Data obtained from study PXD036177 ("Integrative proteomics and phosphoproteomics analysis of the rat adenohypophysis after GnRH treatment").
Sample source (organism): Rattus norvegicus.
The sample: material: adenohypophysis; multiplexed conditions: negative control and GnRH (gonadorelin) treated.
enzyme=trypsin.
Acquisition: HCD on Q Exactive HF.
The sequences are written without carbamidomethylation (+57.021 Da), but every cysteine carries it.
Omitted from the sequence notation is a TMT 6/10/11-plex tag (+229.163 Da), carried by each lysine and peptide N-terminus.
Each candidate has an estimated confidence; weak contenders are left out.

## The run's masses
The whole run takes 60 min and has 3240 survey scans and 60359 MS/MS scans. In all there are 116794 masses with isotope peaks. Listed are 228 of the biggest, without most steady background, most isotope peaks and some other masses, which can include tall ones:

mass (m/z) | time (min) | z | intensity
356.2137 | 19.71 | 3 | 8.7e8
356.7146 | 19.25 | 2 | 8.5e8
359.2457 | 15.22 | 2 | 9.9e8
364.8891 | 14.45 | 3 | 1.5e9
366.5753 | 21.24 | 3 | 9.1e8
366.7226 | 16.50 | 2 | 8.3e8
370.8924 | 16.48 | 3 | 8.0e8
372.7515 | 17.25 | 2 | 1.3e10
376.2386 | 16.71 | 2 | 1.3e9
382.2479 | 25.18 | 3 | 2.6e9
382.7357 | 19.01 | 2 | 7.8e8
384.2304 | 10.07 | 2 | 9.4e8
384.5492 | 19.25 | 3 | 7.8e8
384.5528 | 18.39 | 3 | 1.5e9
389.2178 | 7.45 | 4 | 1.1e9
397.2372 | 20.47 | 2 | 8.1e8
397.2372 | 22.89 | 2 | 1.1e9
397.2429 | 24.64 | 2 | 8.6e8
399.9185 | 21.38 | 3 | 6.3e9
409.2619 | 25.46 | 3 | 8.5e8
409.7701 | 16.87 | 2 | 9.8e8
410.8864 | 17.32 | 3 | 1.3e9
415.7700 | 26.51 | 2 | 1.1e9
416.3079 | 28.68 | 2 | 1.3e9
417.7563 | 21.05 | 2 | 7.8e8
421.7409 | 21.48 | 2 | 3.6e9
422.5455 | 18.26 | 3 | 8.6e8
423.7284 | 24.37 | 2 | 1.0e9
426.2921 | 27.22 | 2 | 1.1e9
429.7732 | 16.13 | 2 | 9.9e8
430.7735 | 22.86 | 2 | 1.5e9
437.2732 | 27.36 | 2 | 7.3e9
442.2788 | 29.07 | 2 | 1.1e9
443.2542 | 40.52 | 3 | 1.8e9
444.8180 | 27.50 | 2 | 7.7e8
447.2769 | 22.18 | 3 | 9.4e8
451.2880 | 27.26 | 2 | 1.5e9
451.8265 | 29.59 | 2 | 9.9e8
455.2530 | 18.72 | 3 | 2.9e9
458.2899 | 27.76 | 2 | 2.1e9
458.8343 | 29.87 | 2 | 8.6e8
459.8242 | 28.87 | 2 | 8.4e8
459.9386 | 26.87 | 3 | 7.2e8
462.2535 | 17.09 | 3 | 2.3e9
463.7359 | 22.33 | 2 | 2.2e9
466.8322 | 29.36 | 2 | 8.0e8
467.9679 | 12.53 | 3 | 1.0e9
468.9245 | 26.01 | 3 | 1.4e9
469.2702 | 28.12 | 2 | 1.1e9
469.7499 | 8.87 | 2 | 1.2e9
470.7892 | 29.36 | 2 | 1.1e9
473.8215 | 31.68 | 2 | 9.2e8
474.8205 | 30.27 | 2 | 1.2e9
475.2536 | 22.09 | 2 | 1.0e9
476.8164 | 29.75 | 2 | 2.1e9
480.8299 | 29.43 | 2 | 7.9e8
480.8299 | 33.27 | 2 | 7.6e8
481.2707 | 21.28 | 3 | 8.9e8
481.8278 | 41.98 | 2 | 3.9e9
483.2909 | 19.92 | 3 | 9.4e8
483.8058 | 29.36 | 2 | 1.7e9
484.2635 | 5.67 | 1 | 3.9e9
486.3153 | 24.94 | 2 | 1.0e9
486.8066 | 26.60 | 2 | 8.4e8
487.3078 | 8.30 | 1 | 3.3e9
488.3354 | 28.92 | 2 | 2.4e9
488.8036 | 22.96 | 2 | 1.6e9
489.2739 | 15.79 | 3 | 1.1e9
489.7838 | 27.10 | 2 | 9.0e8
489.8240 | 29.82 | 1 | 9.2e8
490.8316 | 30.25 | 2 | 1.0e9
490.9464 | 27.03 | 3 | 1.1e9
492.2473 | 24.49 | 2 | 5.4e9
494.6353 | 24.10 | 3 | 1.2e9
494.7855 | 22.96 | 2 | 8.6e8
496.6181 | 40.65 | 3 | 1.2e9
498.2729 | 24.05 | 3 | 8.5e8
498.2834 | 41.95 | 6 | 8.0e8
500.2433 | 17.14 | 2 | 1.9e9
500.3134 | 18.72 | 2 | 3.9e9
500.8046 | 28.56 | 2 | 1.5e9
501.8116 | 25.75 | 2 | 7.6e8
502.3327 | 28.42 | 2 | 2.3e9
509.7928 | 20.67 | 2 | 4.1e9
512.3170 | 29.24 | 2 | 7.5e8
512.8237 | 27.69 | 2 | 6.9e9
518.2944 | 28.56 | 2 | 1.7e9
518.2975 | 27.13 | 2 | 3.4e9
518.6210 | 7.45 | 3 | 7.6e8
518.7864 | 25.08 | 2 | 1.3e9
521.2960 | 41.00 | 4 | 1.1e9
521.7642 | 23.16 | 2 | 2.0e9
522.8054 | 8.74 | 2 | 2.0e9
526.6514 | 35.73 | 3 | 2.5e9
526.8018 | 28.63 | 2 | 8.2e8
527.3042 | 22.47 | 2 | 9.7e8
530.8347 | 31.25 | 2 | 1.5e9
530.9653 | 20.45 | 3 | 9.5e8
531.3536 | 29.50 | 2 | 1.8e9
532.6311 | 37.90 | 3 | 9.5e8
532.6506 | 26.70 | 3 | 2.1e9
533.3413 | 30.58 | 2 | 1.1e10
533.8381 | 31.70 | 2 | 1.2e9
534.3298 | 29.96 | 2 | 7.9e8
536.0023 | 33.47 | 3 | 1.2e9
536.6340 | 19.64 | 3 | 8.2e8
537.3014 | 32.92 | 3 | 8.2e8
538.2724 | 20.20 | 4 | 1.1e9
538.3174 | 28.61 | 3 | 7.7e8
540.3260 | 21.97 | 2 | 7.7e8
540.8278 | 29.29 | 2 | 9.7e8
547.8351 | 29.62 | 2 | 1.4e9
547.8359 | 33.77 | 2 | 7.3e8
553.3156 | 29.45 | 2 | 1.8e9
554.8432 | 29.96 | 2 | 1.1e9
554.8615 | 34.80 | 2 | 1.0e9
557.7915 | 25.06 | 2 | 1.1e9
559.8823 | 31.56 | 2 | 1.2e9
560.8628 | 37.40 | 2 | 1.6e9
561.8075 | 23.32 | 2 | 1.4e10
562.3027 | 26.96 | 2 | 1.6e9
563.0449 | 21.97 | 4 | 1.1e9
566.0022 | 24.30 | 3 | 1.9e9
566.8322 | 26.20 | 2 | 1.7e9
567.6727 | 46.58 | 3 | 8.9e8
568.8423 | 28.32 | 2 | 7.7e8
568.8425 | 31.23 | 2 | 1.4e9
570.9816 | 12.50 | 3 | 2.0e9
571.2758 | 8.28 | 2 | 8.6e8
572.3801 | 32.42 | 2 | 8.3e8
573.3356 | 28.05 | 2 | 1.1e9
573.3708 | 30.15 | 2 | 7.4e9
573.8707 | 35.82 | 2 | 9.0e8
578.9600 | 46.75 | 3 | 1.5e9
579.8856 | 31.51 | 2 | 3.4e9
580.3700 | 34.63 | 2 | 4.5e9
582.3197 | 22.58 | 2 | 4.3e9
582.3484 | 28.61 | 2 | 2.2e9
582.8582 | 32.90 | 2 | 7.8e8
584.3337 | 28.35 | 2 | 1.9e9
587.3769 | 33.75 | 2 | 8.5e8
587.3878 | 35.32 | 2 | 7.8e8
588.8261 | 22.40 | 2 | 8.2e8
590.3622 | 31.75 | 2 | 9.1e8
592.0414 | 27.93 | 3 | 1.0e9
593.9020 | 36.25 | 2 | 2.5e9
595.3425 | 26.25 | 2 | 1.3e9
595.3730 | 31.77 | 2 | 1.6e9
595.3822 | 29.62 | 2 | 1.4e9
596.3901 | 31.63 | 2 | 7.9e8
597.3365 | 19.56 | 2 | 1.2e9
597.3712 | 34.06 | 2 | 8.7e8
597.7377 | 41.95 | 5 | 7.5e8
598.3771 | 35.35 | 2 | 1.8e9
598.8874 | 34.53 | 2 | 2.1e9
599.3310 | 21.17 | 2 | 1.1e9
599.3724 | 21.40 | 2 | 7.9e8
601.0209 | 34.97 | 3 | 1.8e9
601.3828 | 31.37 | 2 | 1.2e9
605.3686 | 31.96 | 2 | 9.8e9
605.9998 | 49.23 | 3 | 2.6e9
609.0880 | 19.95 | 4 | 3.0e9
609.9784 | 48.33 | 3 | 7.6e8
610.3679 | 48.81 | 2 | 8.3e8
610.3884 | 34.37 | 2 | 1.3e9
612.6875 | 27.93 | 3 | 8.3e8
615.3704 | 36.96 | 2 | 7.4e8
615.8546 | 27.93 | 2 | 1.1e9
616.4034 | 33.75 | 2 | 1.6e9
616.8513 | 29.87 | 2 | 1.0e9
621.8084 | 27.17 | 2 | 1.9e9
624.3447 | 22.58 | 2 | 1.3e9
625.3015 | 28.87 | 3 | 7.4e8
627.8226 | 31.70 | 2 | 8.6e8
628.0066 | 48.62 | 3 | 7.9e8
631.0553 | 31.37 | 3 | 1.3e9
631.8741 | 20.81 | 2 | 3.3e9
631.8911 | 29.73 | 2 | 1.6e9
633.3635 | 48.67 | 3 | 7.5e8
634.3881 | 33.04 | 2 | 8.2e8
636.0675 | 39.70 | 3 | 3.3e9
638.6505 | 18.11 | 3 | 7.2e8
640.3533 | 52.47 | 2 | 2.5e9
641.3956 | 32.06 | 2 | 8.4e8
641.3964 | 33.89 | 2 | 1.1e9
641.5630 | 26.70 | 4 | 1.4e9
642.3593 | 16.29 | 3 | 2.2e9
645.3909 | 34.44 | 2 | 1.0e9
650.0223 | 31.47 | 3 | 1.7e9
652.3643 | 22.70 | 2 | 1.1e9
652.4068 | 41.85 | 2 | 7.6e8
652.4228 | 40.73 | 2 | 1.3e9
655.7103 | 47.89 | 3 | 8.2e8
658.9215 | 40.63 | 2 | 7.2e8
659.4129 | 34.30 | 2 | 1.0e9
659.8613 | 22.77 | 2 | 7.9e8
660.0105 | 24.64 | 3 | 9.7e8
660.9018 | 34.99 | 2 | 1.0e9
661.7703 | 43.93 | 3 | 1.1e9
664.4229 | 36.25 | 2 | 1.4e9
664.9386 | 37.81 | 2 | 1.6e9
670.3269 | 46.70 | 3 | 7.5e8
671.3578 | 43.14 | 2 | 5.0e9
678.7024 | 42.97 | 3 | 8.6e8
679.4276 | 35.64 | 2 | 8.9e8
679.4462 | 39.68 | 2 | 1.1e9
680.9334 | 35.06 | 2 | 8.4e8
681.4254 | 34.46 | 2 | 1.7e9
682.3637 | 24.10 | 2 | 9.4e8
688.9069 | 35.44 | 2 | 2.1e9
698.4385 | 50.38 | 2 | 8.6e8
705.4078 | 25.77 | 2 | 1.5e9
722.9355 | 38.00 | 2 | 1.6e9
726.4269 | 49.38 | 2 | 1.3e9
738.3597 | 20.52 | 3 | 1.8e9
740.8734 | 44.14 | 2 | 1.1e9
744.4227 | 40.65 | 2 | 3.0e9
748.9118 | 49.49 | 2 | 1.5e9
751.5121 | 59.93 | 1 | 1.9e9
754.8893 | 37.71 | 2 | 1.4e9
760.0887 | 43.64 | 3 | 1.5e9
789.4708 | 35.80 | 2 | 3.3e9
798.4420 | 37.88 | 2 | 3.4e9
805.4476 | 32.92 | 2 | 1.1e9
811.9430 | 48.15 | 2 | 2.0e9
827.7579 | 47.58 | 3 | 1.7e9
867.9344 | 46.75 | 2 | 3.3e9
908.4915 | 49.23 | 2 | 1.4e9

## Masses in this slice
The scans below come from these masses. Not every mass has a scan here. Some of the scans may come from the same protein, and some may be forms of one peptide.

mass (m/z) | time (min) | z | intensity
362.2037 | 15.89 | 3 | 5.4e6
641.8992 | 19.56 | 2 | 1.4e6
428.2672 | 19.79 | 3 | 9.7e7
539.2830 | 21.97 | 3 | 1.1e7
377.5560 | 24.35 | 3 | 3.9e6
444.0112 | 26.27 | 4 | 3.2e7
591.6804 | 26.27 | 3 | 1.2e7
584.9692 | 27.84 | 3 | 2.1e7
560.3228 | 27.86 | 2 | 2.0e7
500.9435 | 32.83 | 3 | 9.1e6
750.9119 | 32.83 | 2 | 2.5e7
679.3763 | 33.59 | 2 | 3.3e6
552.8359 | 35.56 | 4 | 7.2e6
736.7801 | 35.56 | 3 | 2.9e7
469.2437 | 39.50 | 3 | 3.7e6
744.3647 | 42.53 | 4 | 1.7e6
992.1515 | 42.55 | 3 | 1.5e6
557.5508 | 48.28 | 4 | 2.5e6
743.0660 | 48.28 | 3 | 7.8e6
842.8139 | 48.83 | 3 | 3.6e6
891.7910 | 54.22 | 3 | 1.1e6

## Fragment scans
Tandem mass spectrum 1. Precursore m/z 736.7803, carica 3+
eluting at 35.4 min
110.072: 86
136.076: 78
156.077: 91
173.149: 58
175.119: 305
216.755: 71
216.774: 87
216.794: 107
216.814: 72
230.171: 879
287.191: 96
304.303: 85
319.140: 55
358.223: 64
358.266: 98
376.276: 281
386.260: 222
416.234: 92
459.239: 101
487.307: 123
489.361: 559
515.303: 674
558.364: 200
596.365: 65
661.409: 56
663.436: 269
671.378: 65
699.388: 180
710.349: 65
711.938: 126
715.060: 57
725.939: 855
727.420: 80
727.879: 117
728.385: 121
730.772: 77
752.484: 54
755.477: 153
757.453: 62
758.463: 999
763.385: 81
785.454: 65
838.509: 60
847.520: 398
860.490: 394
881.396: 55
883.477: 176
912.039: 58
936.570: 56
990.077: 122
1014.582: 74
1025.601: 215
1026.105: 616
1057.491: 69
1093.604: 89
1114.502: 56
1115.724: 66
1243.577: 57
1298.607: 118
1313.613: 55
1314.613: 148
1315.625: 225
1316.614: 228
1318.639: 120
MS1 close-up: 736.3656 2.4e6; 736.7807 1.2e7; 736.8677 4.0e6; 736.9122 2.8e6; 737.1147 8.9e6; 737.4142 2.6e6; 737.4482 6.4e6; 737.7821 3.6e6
Fragment ions:
376.276 y1
489.361 y2
661.409 y4
758.463 y5
1115.724 y6
558.364 y6^2+
663.436 y8^2+
755.477 y10^2+
847.520 y12^2+
912.039 y13^2+
287.191 b1
386.260 b2
515.303 b3
699.388 b5
883.477 b7
1093.604 b9
725.939 b10^2+
860.490 b13^2+
838.509 y12-H2O^2+
358.266 a2
487.307 a3
730.772 parent-H2O^3+
752.484 PSPIK internal
230.171 intact tag
Candidates, best first:
#1 GVEPSPSPIKPGDIK (99%)
Source protein: Ubiquitin recognition factor in ER-associated degradation protein 1 (Ufd1, Q9ES53)

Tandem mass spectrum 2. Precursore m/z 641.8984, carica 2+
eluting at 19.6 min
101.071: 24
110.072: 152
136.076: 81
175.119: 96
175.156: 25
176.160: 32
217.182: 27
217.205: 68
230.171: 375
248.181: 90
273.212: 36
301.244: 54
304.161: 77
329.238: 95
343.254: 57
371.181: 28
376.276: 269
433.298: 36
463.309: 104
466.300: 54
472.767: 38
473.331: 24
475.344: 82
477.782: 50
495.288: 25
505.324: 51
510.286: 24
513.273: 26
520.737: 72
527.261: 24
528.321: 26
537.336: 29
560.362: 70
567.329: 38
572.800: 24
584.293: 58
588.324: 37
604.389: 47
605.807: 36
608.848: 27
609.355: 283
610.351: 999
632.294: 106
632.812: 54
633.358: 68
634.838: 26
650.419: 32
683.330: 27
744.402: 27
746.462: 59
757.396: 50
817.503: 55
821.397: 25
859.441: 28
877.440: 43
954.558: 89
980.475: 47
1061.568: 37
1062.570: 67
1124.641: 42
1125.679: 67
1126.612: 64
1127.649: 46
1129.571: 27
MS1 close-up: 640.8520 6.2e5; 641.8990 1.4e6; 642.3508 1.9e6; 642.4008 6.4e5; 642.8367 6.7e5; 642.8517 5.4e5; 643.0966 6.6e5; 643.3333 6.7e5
Fragment ions:
376.276 y1
505.324 y2
746.462 y4
817.503 y5
954.558 y6
477.782 y6^2+
329.238 b1
466.300 b2
537.336 b3
650.419 b4
301.244 a1
101.071 imm Q
110.072 imm H
230.171 intact tag
Candidates, best first:
#1 VHALQEK (99%)
Source protein: Vacuolar protein sorting-associated protein 11 homolog (Vps11, D3ZTB4)

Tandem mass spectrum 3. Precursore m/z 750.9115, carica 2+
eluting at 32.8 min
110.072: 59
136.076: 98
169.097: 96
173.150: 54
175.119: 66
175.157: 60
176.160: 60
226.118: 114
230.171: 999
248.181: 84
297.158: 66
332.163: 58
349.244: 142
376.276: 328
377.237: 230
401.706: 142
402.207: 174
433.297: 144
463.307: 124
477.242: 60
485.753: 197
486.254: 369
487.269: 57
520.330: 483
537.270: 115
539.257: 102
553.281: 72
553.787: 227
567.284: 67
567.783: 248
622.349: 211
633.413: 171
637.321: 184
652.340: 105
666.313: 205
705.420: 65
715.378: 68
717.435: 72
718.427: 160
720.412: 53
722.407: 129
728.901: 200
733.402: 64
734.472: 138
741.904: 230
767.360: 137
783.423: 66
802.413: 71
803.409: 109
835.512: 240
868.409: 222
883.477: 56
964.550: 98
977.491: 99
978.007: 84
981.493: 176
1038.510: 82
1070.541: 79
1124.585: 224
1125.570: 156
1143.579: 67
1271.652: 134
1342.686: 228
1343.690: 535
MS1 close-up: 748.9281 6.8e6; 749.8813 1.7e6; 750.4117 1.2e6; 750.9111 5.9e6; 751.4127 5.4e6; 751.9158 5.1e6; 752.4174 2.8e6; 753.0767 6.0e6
Fragment ions:
376.276 y1
463.307 y2
520.330 y3
633.413 y4
835.512 y6
964.550 y7
1124.585 y8
377.237 b1
537.270 b2
666.313 b3
767.360 b4
868.409 b5
981.493 b6
1038.510 b7
717.435 y5-NH3
553.787 y8-H2O^2+
349.244 a1
741.904 parent-H2O^2+
230.171 intact tag
Candidates, best first:
#1 FCETTIGSK (99%)
Source protein: Glycerol-3-phosphate dehydrogenase [NAD(+)] (Gpd1l, D3ZAP9)

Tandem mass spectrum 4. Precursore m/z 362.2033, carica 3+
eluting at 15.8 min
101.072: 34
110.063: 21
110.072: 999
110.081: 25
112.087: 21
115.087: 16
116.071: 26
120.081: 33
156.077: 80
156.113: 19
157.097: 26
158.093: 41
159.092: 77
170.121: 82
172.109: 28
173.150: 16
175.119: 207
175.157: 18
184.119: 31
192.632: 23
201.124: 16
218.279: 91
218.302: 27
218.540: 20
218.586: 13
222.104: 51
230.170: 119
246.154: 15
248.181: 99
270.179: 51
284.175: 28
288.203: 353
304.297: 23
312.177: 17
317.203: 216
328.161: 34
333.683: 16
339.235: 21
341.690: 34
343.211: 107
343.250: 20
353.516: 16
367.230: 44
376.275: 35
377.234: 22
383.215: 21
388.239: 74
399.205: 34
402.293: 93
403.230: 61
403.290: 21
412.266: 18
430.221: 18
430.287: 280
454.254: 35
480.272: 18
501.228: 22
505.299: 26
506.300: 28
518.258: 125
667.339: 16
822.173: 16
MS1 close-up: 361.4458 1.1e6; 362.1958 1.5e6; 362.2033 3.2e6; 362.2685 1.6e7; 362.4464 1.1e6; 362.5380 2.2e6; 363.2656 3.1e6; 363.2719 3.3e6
Fragment ions:
175.119 y1
288.203 y2
403.230 y3
518.258 y4
328.161 y5^2+
317.203 b1
430.287 b2
284.175 b3^2+
341.690 b4^2+
399.205 b5^2+
158.093 y1-NH3
501.228 y4-NH3
402.293 a2
110.072 imm H
112.087 imm R-NH3
230.170 intact tag
Candidates, best first:
#1 SLHDDLR (99%)
Source protein: Glutamyl-tRNA(Gln) amidotransferase subunit B, mitochondrial (Gatb, A6J5Y1)

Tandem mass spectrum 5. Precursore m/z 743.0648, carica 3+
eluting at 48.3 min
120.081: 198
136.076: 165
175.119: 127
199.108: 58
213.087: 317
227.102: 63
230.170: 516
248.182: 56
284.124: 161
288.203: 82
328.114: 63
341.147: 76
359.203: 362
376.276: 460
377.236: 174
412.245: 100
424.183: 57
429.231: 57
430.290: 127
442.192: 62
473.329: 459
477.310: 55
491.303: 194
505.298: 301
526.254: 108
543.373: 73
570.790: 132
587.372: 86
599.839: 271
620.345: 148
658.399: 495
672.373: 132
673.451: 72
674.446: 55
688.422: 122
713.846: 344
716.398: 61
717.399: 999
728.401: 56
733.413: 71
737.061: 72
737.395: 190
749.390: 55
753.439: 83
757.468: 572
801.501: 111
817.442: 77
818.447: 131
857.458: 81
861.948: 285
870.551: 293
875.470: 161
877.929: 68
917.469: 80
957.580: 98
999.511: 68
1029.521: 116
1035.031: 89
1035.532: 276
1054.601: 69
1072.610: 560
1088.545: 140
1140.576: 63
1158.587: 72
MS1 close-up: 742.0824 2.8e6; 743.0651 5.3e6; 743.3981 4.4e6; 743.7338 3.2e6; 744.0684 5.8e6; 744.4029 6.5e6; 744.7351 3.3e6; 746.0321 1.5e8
Fragment ions:
376.276 y1
473.329 y2
587.372 y3
688.422 y4
801.501 y5
599.839 y8^2+
749.390 y11^2+
861.948 y13^2+
377.236 b1
505.298 b2
817.442 b5
1029.521 b7
917.469 y14-NH3^2+
1158.587 b8-H2O
737.061 parent-H2O^3+
737.395 parent-NH3^3+
120.081 imm F
230.170 intact tag
Candidates, best first:
#1 FQPQSPDFLDITNPK + a sodium ion in place of a proton (+21.982 Da) (site open) (90%)
Source protein: Ubiquitin recognition factor in ER-associated degradation protein 1 (Ufd1, Q9ES53)

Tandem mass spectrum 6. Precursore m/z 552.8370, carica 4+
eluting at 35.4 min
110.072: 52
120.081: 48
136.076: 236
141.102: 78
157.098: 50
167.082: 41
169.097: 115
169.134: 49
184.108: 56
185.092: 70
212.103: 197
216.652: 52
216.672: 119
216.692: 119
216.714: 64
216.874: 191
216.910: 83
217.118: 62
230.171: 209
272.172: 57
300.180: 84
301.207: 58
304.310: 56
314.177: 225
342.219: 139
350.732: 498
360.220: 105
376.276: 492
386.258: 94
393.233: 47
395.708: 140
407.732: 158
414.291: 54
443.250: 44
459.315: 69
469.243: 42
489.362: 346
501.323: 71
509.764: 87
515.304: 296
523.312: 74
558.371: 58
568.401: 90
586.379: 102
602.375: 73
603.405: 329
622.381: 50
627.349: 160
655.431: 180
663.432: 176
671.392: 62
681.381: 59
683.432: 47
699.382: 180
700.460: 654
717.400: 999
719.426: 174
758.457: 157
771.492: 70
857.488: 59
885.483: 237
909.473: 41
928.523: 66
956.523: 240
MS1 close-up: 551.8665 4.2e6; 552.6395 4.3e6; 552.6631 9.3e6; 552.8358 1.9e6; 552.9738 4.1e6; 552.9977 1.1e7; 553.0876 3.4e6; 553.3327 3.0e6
The same neutral mass as scan 1, in a different charge state and at about the same time. Recurring here: that scan's b2, b3, b5, y1, y2, y5, y6^2+ and y8^2+.
Fragment ions:
376.276 y1
489.362 y2
758.457 y5
558.371 y6^2+
663.432 y8^2+
386.258 b2
515.304 b3
699.382 b5
586.379 y3-H2O
681.381 b5-H2O
671.392 a5
568.401 PIK internal
655.431 SPIK internal
230.171 intact tag
Candidates, best first:
#1 GVEPSPSPIKPGDIK (99%)
Source protein: Ubiquitin recognition factor in ER-associated degradation protein 1 (Ufd1, Q9ES53)
Looks chimeric with: ALSTDPAAPNLK (3+), giving b2 414.291, b3 501.323, b4 602.375, y3 603.405, y4 700.460, b5 717.400, y5 771.492, b7 885.483, b8 956.523

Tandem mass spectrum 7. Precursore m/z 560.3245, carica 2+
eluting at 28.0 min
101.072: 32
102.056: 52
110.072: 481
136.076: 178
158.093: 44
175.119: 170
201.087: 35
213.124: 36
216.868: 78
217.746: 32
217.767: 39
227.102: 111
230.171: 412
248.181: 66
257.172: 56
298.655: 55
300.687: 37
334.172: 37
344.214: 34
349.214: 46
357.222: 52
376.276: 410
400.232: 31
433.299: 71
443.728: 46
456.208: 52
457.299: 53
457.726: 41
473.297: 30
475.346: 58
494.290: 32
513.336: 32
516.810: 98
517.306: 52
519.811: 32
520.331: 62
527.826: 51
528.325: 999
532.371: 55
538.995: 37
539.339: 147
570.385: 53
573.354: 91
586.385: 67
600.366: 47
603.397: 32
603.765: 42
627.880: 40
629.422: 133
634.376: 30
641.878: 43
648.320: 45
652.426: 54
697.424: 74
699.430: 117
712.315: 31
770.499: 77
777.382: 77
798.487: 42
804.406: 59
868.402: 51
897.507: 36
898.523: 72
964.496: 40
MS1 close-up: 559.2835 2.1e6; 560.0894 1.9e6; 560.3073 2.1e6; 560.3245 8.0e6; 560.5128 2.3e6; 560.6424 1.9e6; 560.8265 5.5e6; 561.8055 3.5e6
Fragment ions:
175.119 y1
344.214 b1
457.299 b2
570.385 b3
699.430 b4
798.487 b5
158.093 y1-NH3
770.499 a5
528.325 parent-CH4SO^2+
102.056 imm E
230.171 intact tag
Candidates, best first:
#1 NLIEVM[+15.9949]R (90%)
Source protein: Sorting and assembly machinery component 50 homolog (Samm50, Q6AXV4)

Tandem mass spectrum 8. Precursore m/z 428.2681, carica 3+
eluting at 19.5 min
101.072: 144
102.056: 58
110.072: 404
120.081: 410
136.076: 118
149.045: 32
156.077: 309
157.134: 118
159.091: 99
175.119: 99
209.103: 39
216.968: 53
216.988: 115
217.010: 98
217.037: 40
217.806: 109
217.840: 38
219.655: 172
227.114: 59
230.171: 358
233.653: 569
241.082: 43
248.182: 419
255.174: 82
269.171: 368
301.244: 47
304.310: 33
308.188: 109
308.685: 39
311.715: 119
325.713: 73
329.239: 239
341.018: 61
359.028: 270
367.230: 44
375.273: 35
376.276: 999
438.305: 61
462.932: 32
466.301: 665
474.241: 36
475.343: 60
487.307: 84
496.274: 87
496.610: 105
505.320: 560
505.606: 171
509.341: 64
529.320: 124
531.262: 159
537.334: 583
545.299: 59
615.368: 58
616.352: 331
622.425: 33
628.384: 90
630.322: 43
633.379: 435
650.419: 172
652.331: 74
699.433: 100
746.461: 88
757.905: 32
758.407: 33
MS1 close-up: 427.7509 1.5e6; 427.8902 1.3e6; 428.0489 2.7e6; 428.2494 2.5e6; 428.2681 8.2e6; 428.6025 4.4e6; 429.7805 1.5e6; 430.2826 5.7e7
Same neutral mass as scan 2, at another charge and at about the same time. Shared peaks include that scan's b1, b2, b3, b4, y1, y2 and y4.
Fragment ions:
376.276 y1
505.320 y2
633.379 y3
746.461 y4
329.239 b1
466.301 b2
233.653 b2^2+
537.334 b3
269.171 b3^2+
650.419 b4
325.713 b4^2+
487.307 y2-H2O
615.368 y3-H2O
616.352 y3-NH3
308.188 y3-H2O^2+
301.244 a1
438.305 a2
509.341 a3
622.425 a4
209.103 HA internal
101.072 imm Q
102.056 imm E
110.072 imm H
230.171 intact tag
Candidates, best first:
#1 VHALQEK (99%)
Source protein: Vacuolar protein sorting-associated protein 11 homolog (Vps11, D3ZTB4)

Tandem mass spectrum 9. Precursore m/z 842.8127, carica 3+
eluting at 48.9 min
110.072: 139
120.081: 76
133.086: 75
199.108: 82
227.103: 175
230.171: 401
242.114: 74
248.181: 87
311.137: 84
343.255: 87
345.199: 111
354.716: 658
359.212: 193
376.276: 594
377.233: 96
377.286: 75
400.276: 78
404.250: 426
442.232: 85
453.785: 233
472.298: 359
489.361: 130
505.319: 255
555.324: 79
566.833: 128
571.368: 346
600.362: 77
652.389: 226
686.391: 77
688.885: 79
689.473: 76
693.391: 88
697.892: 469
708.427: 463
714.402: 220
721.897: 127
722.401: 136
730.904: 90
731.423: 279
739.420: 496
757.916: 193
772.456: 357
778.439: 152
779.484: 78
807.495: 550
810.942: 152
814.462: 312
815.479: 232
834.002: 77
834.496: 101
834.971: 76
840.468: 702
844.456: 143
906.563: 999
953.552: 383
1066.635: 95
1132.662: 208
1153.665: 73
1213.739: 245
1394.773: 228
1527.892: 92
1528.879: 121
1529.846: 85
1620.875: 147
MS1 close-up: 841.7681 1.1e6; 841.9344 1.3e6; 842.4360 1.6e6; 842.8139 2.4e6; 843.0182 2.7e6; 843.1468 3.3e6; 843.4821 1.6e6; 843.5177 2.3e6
Fragment ions:
376.276 y1
505.319 y2
652.389 y3
739.420 y4
840.468 y5
953.552 y6
1066.635 y7
1153.665 y8
1394.773 y11
697.892 y11^2+
1620.875 y13
810.942 y13^2+
343.255 b1
571.368 b3
708.427 b4
354.716 b4^2+
807.495 b5
404.250 b5^2+
906.563 b6
453.785 b6^2+
1132.662 b8
566.833 b8^2+
730.904 b12^2+
722.401 y4-NH3
688.885 y11-H2O^2+
721.897 b12-H2O^2+
778.439 b13-H2O^2+
199.108 PE-CO internal
227.103 PE internal
242.114 PGS internal
442.232 PGSSL internal
110.072 imm H
120.081 imm F
230.171 intact tag
Candidates, best first:
#1 IIDHVVPEPGSSLLTSFEK (99%)
Source protein: Dihydropyrimidinase-related protein 1 (Crmp1, Q62950)

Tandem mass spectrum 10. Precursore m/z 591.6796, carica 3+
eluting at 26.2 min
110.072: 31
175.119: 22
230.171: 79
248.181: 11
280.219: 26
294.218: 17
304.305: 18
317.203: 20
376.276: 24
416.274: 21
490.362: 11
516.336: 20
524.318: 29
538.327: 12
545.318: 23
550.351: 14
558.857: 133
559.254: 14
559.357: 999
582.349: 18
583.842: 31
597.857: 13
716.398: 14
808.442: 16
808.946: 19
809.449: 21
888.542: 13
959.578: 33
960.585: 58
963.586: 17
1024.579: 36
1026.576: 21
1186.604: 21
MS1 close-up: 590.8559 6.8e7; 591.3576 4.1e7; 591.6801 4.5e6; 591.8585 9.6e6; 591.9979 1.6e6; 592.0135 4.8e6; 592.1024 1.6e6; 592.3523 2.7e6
Fragment ions:
175.119 y1
1186.604 y9
294.218 b1^2+
416.274 b3^2+
597.857 b6^2+
110.072 imm H
230.171 intact tag
Candidates, best first:
#1 KPFPEHLYQR (90%)
Source protein: Dihydropyrimidinase-related protein 1 (Crmp1, Q62950)

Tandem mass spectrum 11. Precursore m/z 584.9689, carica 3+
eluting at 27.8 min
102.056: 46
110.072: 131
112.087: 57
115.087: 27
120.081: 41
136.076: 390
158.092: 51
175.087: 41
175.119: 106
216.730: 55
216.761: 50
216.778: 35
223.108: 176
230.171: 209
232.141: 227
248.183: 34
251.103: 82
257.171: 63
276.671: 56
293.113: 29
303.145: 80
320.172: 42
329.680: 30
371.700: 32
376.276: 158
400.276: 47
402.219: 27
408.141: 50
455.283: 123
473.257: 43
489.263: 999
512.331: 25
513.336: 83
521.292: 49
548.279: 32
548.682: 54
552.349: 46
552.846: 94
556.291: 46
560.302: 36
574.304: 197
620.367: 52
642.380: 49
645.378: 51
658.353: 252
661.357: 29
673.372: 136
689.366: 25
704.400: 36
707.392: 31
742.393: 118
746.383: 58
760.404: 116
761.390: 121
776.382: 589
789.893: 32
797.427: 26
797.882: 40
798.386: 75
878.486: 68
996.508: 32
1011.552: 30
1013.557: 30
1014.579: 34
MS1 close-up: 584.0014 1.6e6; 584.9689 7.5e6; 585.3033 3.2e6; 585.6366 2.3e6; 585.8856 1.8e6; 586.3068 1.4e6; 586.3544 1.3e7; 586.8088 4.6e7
Fragment ions:
175.119 y1
232.141 y2
658.353 y6
329.680 y6^2+
489.263 y8^2+
400.276 b2
560.302 b3
661.357 b4
776.382 b5
548.279 b7^2+
761.390 b11^2+
789.893 b12^2+
158.092 y1-NH3
797.427 y7-NH3
320.172 YR internal
102.056 imm E
112.087 imm R-NH3
136.076 imm Y
230.171 intact tag
Candidates, best first:
#1 GLCTDYRPSLEGR (99%)
Source protein: Vacuolar protein sorting-associated protein 11 homolog (Vps11, D3ZTB4)

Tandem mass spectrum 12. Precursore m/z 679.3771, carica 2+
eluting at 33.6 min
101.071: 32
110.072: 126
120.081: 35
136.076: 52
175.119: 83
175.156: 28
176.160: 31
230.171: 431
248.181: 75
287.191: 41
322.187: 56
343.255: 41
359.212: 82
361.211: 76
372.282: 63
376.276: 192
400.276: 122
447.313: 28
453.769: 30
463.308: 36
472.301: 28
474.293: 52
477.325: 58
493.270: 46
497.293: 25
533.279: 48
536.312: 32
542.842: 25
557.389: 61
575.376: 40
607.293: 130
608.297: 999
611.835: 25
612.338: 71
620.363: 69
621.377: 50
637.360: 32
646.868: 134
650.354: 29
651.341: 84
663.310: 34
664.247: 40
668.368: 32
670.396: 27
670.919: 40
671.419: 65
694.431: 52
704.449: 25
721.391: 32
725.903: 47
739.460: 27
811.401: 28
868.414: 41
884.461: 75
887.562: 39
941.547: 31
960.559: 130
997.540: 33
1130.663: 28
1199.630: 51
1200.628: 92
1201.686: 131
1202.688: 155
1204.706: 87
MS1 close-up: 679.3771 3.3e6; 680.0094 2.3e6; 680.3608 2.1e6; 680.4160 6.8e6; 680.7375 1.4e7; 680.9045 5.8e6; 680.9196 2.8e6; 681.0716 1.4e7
Fragment ions:
376.276 y1
463.308 y2
721.391 y4
884.461 y5
997.540 y6
361.211 b1
474.293 b2
637.360 b3
136.076 imm Y
230.171 intact tag
Candidates, best first:
#1 MIYEESK (90%)
Source protein: Cyclic AMP-responsive element-binding protein 5 (Creb5, A0ABK0LPZ0)

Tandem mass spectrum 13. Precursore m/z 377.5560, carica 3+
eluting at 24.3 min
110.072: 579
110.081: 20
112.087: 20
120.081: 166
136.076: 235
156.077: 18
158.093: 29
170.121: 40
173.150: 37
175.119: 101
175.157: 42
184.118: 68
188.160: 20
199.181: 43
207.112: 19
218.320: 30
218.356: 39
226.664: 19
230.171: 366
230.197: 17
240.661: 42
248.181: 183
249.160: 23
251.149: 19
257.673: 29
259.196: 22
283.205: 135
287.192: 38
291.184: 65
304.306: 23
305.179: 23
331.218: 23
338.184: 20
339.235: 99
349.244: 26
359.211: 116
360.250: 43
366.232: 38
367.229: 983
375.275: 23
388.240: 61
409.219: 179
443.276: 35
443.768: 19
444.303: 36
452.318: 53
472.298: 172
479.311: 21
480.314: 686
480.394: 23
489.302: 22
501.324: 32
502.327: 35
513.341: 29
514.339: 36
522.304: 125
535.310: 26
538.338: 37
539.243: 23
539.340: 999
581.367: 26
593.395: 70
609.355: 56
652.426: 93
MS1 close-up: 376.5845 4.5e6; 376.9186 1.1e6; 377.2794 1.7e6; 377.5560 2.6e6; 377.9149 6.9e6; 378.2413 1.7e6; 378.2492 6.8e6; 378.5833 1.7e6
Fragment ions:
175.119 y1
338.184 y2
409.219 y3
522.304 y4
359.211 b1
472.298 b2
609.355 b3
305.179 b3^2+
158.093 y1-NH3
388.240 b5-H2O^2+
331.218 a1
444.303 a2
581.367 a3
110.072 imm H
112.087 imm R-NH3
136.076 imm Y
230.171 intact tag
Candidates, best first:
#1 ELHIAYR (98%)
Source protein: ubiquitinyl hydrolase 1 (Otud3, A0ABK0LGY0)

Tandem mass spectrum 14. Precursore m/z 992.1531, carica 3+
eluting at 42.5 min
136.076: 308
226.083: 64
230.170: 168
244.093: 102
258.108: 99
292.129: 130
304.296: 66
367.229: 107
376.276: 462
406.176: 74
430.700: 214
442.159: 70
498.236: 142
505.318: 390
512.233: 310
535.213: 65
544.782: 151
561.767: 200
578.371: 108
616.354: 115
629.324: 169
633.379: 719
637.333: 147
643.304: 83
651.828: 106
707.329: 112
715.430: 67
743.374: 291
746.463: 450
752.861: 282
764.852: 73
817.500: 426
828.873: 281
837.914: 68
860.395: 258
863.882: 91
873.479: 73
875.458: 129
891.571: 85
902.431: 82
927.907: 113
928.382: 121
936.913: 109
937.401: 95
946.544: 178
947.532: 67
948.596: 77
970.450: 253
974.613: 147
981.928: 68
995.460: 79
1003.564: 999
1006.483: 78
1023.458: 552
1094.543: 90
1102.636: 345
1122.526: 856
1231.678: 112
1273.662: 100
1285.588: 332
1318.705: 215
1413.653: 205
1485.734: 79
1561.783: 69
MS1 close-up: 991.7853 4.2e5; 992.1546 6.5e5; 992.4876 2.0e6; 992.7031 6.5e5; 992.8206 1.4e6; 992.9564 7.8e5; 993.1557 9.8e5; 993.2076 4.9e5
Fragment ions:
376.276 y1
505.318 y2
633.379 y3
746.463 y4
817.500 y5
946.544 y6
1003.564 y7
1102.636 y8
1231.678 y9
1318.705 y10
1561.783 y12
367.229 b1
629.324 b3
860.395 b5
430.700 b5^2+
1023.458 b6
512.233 b6^2+
1122.526 b7
561.767 b7^2+
1285.588 b8
643.304 b8^2+
1413.653 b9
707.329 b9^2+
828.873 b11^2+
936.913 b13^2+
616.354 y3-NH3
863.882 b12-NH3^2+
927.907 b13-H2O^2+
995.460 a6
226.083 NE-H2O internal
244.093 NE internal
258.108 QE internal
292.129 YQ internal
406.176 YQN internal
535.213 YQNE internal
136.076 imm Y
230.170 intact tag
Candidates, best first:
#1 HFDCAYVYQNESEVGEAIQEK (99%)
Source protein: Aldo-keto reductase family 1 member B7 (Akr1b7, Q5RJP0)

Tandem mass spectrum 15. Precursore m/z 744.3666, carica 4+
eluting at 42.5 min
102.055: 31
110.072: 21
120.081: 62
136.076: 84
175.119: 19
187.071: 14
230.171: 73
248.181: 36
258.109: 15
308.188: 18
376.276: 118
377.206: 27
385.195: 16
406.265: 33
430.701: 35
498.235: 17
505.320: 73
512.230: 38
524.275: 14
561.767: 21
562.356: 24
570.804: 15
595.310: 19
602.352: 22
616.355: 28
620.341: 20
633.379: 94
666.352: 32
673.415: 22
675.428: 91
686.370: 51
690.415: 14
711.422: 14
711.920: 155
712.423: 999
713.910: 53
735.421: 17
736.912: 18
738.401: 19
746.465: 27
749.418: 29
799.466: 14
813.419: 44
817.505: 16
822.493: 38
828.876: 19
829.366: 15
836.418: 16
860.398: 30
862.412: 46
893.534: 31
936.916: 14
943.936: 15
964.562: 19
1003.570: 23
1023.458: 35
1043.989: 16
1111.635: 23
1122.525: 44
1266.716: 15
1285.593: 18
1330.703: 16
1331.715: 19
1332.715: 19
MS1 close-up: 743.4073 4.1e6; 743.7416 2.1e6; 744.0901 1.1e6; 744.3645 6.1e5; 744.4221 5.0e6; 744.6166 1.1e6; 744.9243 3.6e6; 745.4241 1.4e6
Same neutral mass as scan 14, in a different charge state and at about the same time. The peaks in common include that scan's b11^2+, b13^2+, y1, y2, y3, y4, y5 and y7.
Fragment ions:
376.276 y1
505.320 y2
633.379 y3
746.465 y4
817.505 y5
1003.570 y7
860.398 b5
430.701 b5^2+
1023.458 b6
512.230 b6^2+
1122.525 b7
561.767 b7^2+
1285.593 b8
828.876 b11^2+
936.916 b13^2+
616.355 y3-NH3
308.188 y3-H2O^2+
836.418 y13-H2O^2+
258.109 GEA internal
102.055 imm E
110.072 imm H
120.081 imm F
136.076 imm Y
230.171 intact tag
Candidates, best first:
#1 HFDCAYVYQNESEVGEAIQEK (99%)
Source protein: Aldo-keto reductase family 1 member B7 (Akr1b7, Q5RJP0)
Looks chimeric with: M[+15.9949]FAAFPTTK (2+), giving b2 524.275, b3 595.310, b4 666.352, y4 675.428, b5 813.419, y5 822.493, y6 893.534, y8 1111.635

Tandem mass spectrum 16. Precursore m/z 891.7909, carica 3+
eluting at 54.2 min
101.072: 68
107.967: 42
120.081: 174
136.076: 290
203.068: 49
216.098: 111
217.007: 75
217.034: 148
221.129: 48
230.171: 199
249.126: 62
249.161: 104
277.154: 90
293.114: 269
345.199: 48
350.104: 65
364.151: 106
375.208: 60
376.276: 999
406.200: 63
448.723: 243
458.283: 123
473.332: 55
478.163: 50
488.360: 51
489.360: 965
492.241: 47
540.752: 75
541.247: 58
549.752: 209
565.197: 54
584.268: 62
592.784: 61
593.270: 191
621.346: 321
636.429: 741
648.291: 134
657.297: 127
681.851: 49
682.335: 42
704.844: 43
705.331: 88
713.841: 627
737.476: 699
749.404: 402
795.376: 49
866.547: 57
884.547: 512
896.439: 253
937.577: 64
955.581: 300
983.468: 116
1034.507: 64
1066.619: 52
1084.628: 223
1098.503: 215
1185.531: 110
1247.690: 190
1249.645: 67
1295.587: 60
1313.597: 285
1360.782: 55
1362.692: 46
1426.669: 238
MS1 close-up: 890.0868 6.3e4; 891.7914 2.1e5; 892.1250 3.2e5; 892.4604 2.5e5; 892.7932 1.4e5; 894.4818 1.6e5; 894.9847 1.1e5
Fragment ions:
376.276 y1
489.360 y2
636.429 y3
737.476 y4
884.547 y5
955.581 y6
1084.628 y7
1247.690 y8
1360.782 y9
345.199 b1
458.283 b2
621.346 b3
749.404 b4
896.439 b5
983.468 b6
1098.503 b7
1185.531 b8
1313.597 b9
1426.669 b10
937.577 y6-H2O
1066.619 y7-H2O
1034.507 b7-CH4SO
1295.587 b9-H2O
203.068 SD internal
216.098 SQ internal
221.129 FT-CO internal
249.126 FT internal
249.161 LY-CO internal
277.154 LY internal
293.114 YE internal
350.104 M[+15.9949]SD internal
364.151 YEA internal
406.200 LYE internal
478.163 QM[+15.9949]SD internal
101.072 imm Q
120.081 imm F
136.076 imm Y
230.171 intact tag
Candidates, best first:
#1 DLYQM[+15.9949]SDSQLYEAFTFLK (99%)
Source protein: Dihydropyrimidinase-related protein 1 (Crmp1, Q62950)

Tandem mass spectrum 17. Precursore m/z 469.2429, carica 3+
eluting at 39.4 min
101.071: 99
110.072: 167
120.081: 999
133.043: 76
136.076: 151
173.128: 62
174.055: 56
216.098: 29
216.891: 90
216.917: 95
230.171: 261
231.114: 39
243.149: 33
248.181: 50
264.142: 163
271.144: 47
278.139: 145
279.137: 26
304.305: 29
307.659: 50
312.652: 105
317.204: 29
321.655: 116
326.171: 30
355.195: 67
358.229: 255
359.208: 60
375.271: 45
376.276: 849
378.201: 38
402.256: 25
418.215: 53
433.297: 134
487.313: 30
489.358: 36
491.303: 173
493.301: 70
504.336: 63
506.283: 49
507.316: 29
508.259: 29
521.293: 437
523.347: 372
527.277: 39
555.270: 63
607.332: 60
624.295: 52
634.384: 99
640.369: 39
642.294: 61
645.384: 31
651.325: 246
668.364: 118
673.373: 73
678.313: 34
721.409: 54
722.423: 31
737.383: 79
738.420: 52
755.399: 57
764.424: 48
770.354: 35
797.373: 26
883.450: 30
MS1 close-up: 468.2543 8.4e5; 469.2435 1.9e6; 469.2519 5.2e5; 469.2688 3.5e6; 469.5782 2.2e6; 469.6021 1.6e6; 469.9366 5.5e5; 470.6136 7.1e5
Fragment ions:
376.276 y1
507.316 y2
508.259 b2
770.354 b4
317.204 a1
120.081 imm F
136.076 imm Y
230.171 intact tag
Candidates, best first:
#1 DYFDEMK (90%)
Source protein: Sorting nexin 7 (Snx7, F7EXP7)

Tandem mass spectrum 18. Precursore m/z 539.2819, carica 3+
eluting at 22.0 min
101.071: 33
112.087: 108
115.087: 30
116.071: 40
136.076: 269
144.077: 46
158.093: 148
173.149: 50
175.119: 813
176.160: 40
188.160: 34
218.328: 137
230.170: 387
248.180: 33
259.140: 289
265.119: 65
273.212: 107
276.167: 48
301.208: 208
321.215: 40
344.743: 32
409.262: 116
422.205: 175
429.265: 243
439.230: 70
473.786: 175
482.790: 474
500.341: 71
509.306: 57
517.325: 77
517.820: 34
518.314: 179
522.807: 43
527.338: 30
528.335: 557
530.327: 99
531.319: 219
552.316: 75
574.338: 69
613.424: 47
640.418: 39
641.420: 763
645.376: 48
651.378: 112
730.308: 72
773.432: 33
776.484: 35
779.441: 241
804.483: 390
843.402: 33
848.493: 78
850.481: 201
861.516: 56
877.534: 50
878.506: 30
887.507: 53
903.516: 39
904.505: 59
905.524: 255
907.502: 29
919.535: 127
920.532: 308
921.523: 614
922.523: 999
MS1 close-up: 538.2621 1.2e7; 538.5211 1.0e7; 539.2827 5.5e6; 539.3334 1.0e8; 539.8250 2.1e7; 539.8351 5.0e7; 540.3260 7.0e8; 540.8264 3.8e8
Fragment ions: no assignments
Candidates, best first: no confident match

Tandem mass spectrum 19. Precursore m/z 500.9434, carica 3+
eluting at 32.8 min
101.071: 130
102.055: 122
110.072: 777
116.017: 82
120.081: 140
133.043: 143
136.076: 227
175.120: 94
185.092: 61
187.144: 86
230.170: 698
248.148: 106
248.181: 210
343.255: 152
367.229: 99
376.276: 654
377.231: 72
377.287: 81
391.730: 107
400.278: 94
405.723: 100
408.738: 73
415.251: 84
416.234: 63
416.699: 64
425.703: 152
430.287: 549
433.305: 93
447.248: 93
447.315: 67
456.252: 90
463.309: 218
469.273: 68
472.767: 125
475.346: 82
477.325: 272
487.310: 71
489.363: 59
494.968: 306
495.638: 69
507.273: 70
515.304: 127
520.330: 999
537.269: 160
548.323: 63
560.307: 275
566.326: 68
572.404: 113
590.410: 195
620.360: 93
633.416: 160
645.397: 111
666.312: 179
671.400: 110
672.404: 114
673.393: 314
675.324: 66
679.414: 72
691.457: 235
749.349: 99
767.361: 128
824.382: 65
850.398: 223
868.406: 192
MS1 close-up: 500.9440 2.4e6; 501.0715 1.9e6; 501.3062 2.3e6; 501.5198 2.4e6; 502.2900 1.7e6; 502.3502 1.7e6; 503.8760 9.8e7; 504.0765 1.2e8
The same neutral mass as scan 3, in a different charge state and at about the same time. Recurring here: that scan's b2, b3, b4, b5, y1, y2, y3 and y4.
Fragment ions:
376.276 y1
463.309 y2
520.330 y3
633.416 y4
537.269 b2
666.312 b3
767.361 b4
868.406 b5
749.349 b4-H2O
850.398 b5-H2O
102.055 imm E
120.081 imm F
133.043 imm C(cam)
230.170 intact tag
Candidates, best first:
#1 FCETTIGSK (99%)
Source protein: Glycerol-3-phosphate dehydrogenase [NAD(+)] (Gpd1l, D3ZAP9)

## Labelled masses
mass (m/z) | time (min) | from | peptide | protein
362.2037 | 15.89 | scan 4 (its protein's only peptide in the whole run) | SLHDDLR | Gatb (rests on one peptide)
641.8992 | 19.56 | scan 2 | VHALQEK | Vps11
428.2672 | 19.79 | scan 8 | VHALQEK | Vps11
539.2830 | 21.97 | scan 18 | unknown | -
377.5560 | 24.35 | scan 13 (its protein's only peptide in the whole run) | ELHIAYR | Otud3 (rests on one peptide)
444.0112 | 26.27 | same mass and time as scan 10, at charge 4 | KPFPEHLYQR | Crmp1
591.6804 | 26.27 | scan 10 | KPFPEHLYQR | Crmp1
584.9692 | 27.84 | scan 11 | GLCTDYRPSLEGR | Vps11
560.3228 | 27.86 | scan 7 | NLIEVM[+15.9949]R | Samm50
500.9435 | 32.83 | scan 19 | FCETTIGSK | Gpd1l
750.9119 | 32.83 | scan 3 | FCETTIGSK | Gpd1l
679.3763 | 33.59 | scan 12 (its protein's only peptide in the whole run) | MIYEESK | Creb5 (rests on one peptide)
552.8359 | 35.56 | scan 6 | GVEPSPSPIKPGDIK | Ufd1
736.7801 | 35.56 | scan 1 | GVEPSPSPIKPGDIK | Ufd1
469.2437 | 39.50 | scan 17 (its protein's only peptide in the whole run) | DYFDEMK | Snx7 (rests on one peptide)
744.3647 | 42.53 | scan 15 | HFDCAYVYQNESEVGEAIQEK | Akr1b7
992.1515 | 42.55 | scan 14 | HFDCAYVYQNESEVGEAIQEK | Akr1b7
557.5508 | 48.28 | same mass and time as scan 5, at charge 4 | FQPQSPDFLDITNPK + a sodium ion in place of a proton (+21.982 Da) (site open) | Ufd1
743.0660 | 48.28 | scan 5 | FQPQSPDFLDITNPK + a sodium ion in place of a proton (+21.982 Da) (site open) | Ufd1
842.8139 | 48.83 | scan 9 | IIDHVVPEPGSSLLTSFEK | Crmp1
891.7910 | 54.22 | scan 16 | DLYQM[+15.9949]SDSQLYEAFTFLK | Crmp1

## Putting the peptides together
- Scans 1, 5 and 6: 2 peptides of Ubiquitin recognition factor in ER-associated degradation protein 1 (Ufd1, Q9ES53). These scans cover residues 125-139 and 241-255 of its 307 residues.
- Scans 2, 8 and 11: 2 peptides of Vacuolar protein sorting-associated protein 11 homolog (Vps11, D3ZTB4). These scans cover residues 349-355 and 566-578 of its 941 residues.
- Scans 9, 10 and 16: 3 peptides of Dihydropyrimidinase-related protein 1 (Crmp1, Q62950). These scans cover residues 104-122, 172-189 and 472-481 of its 572 residues.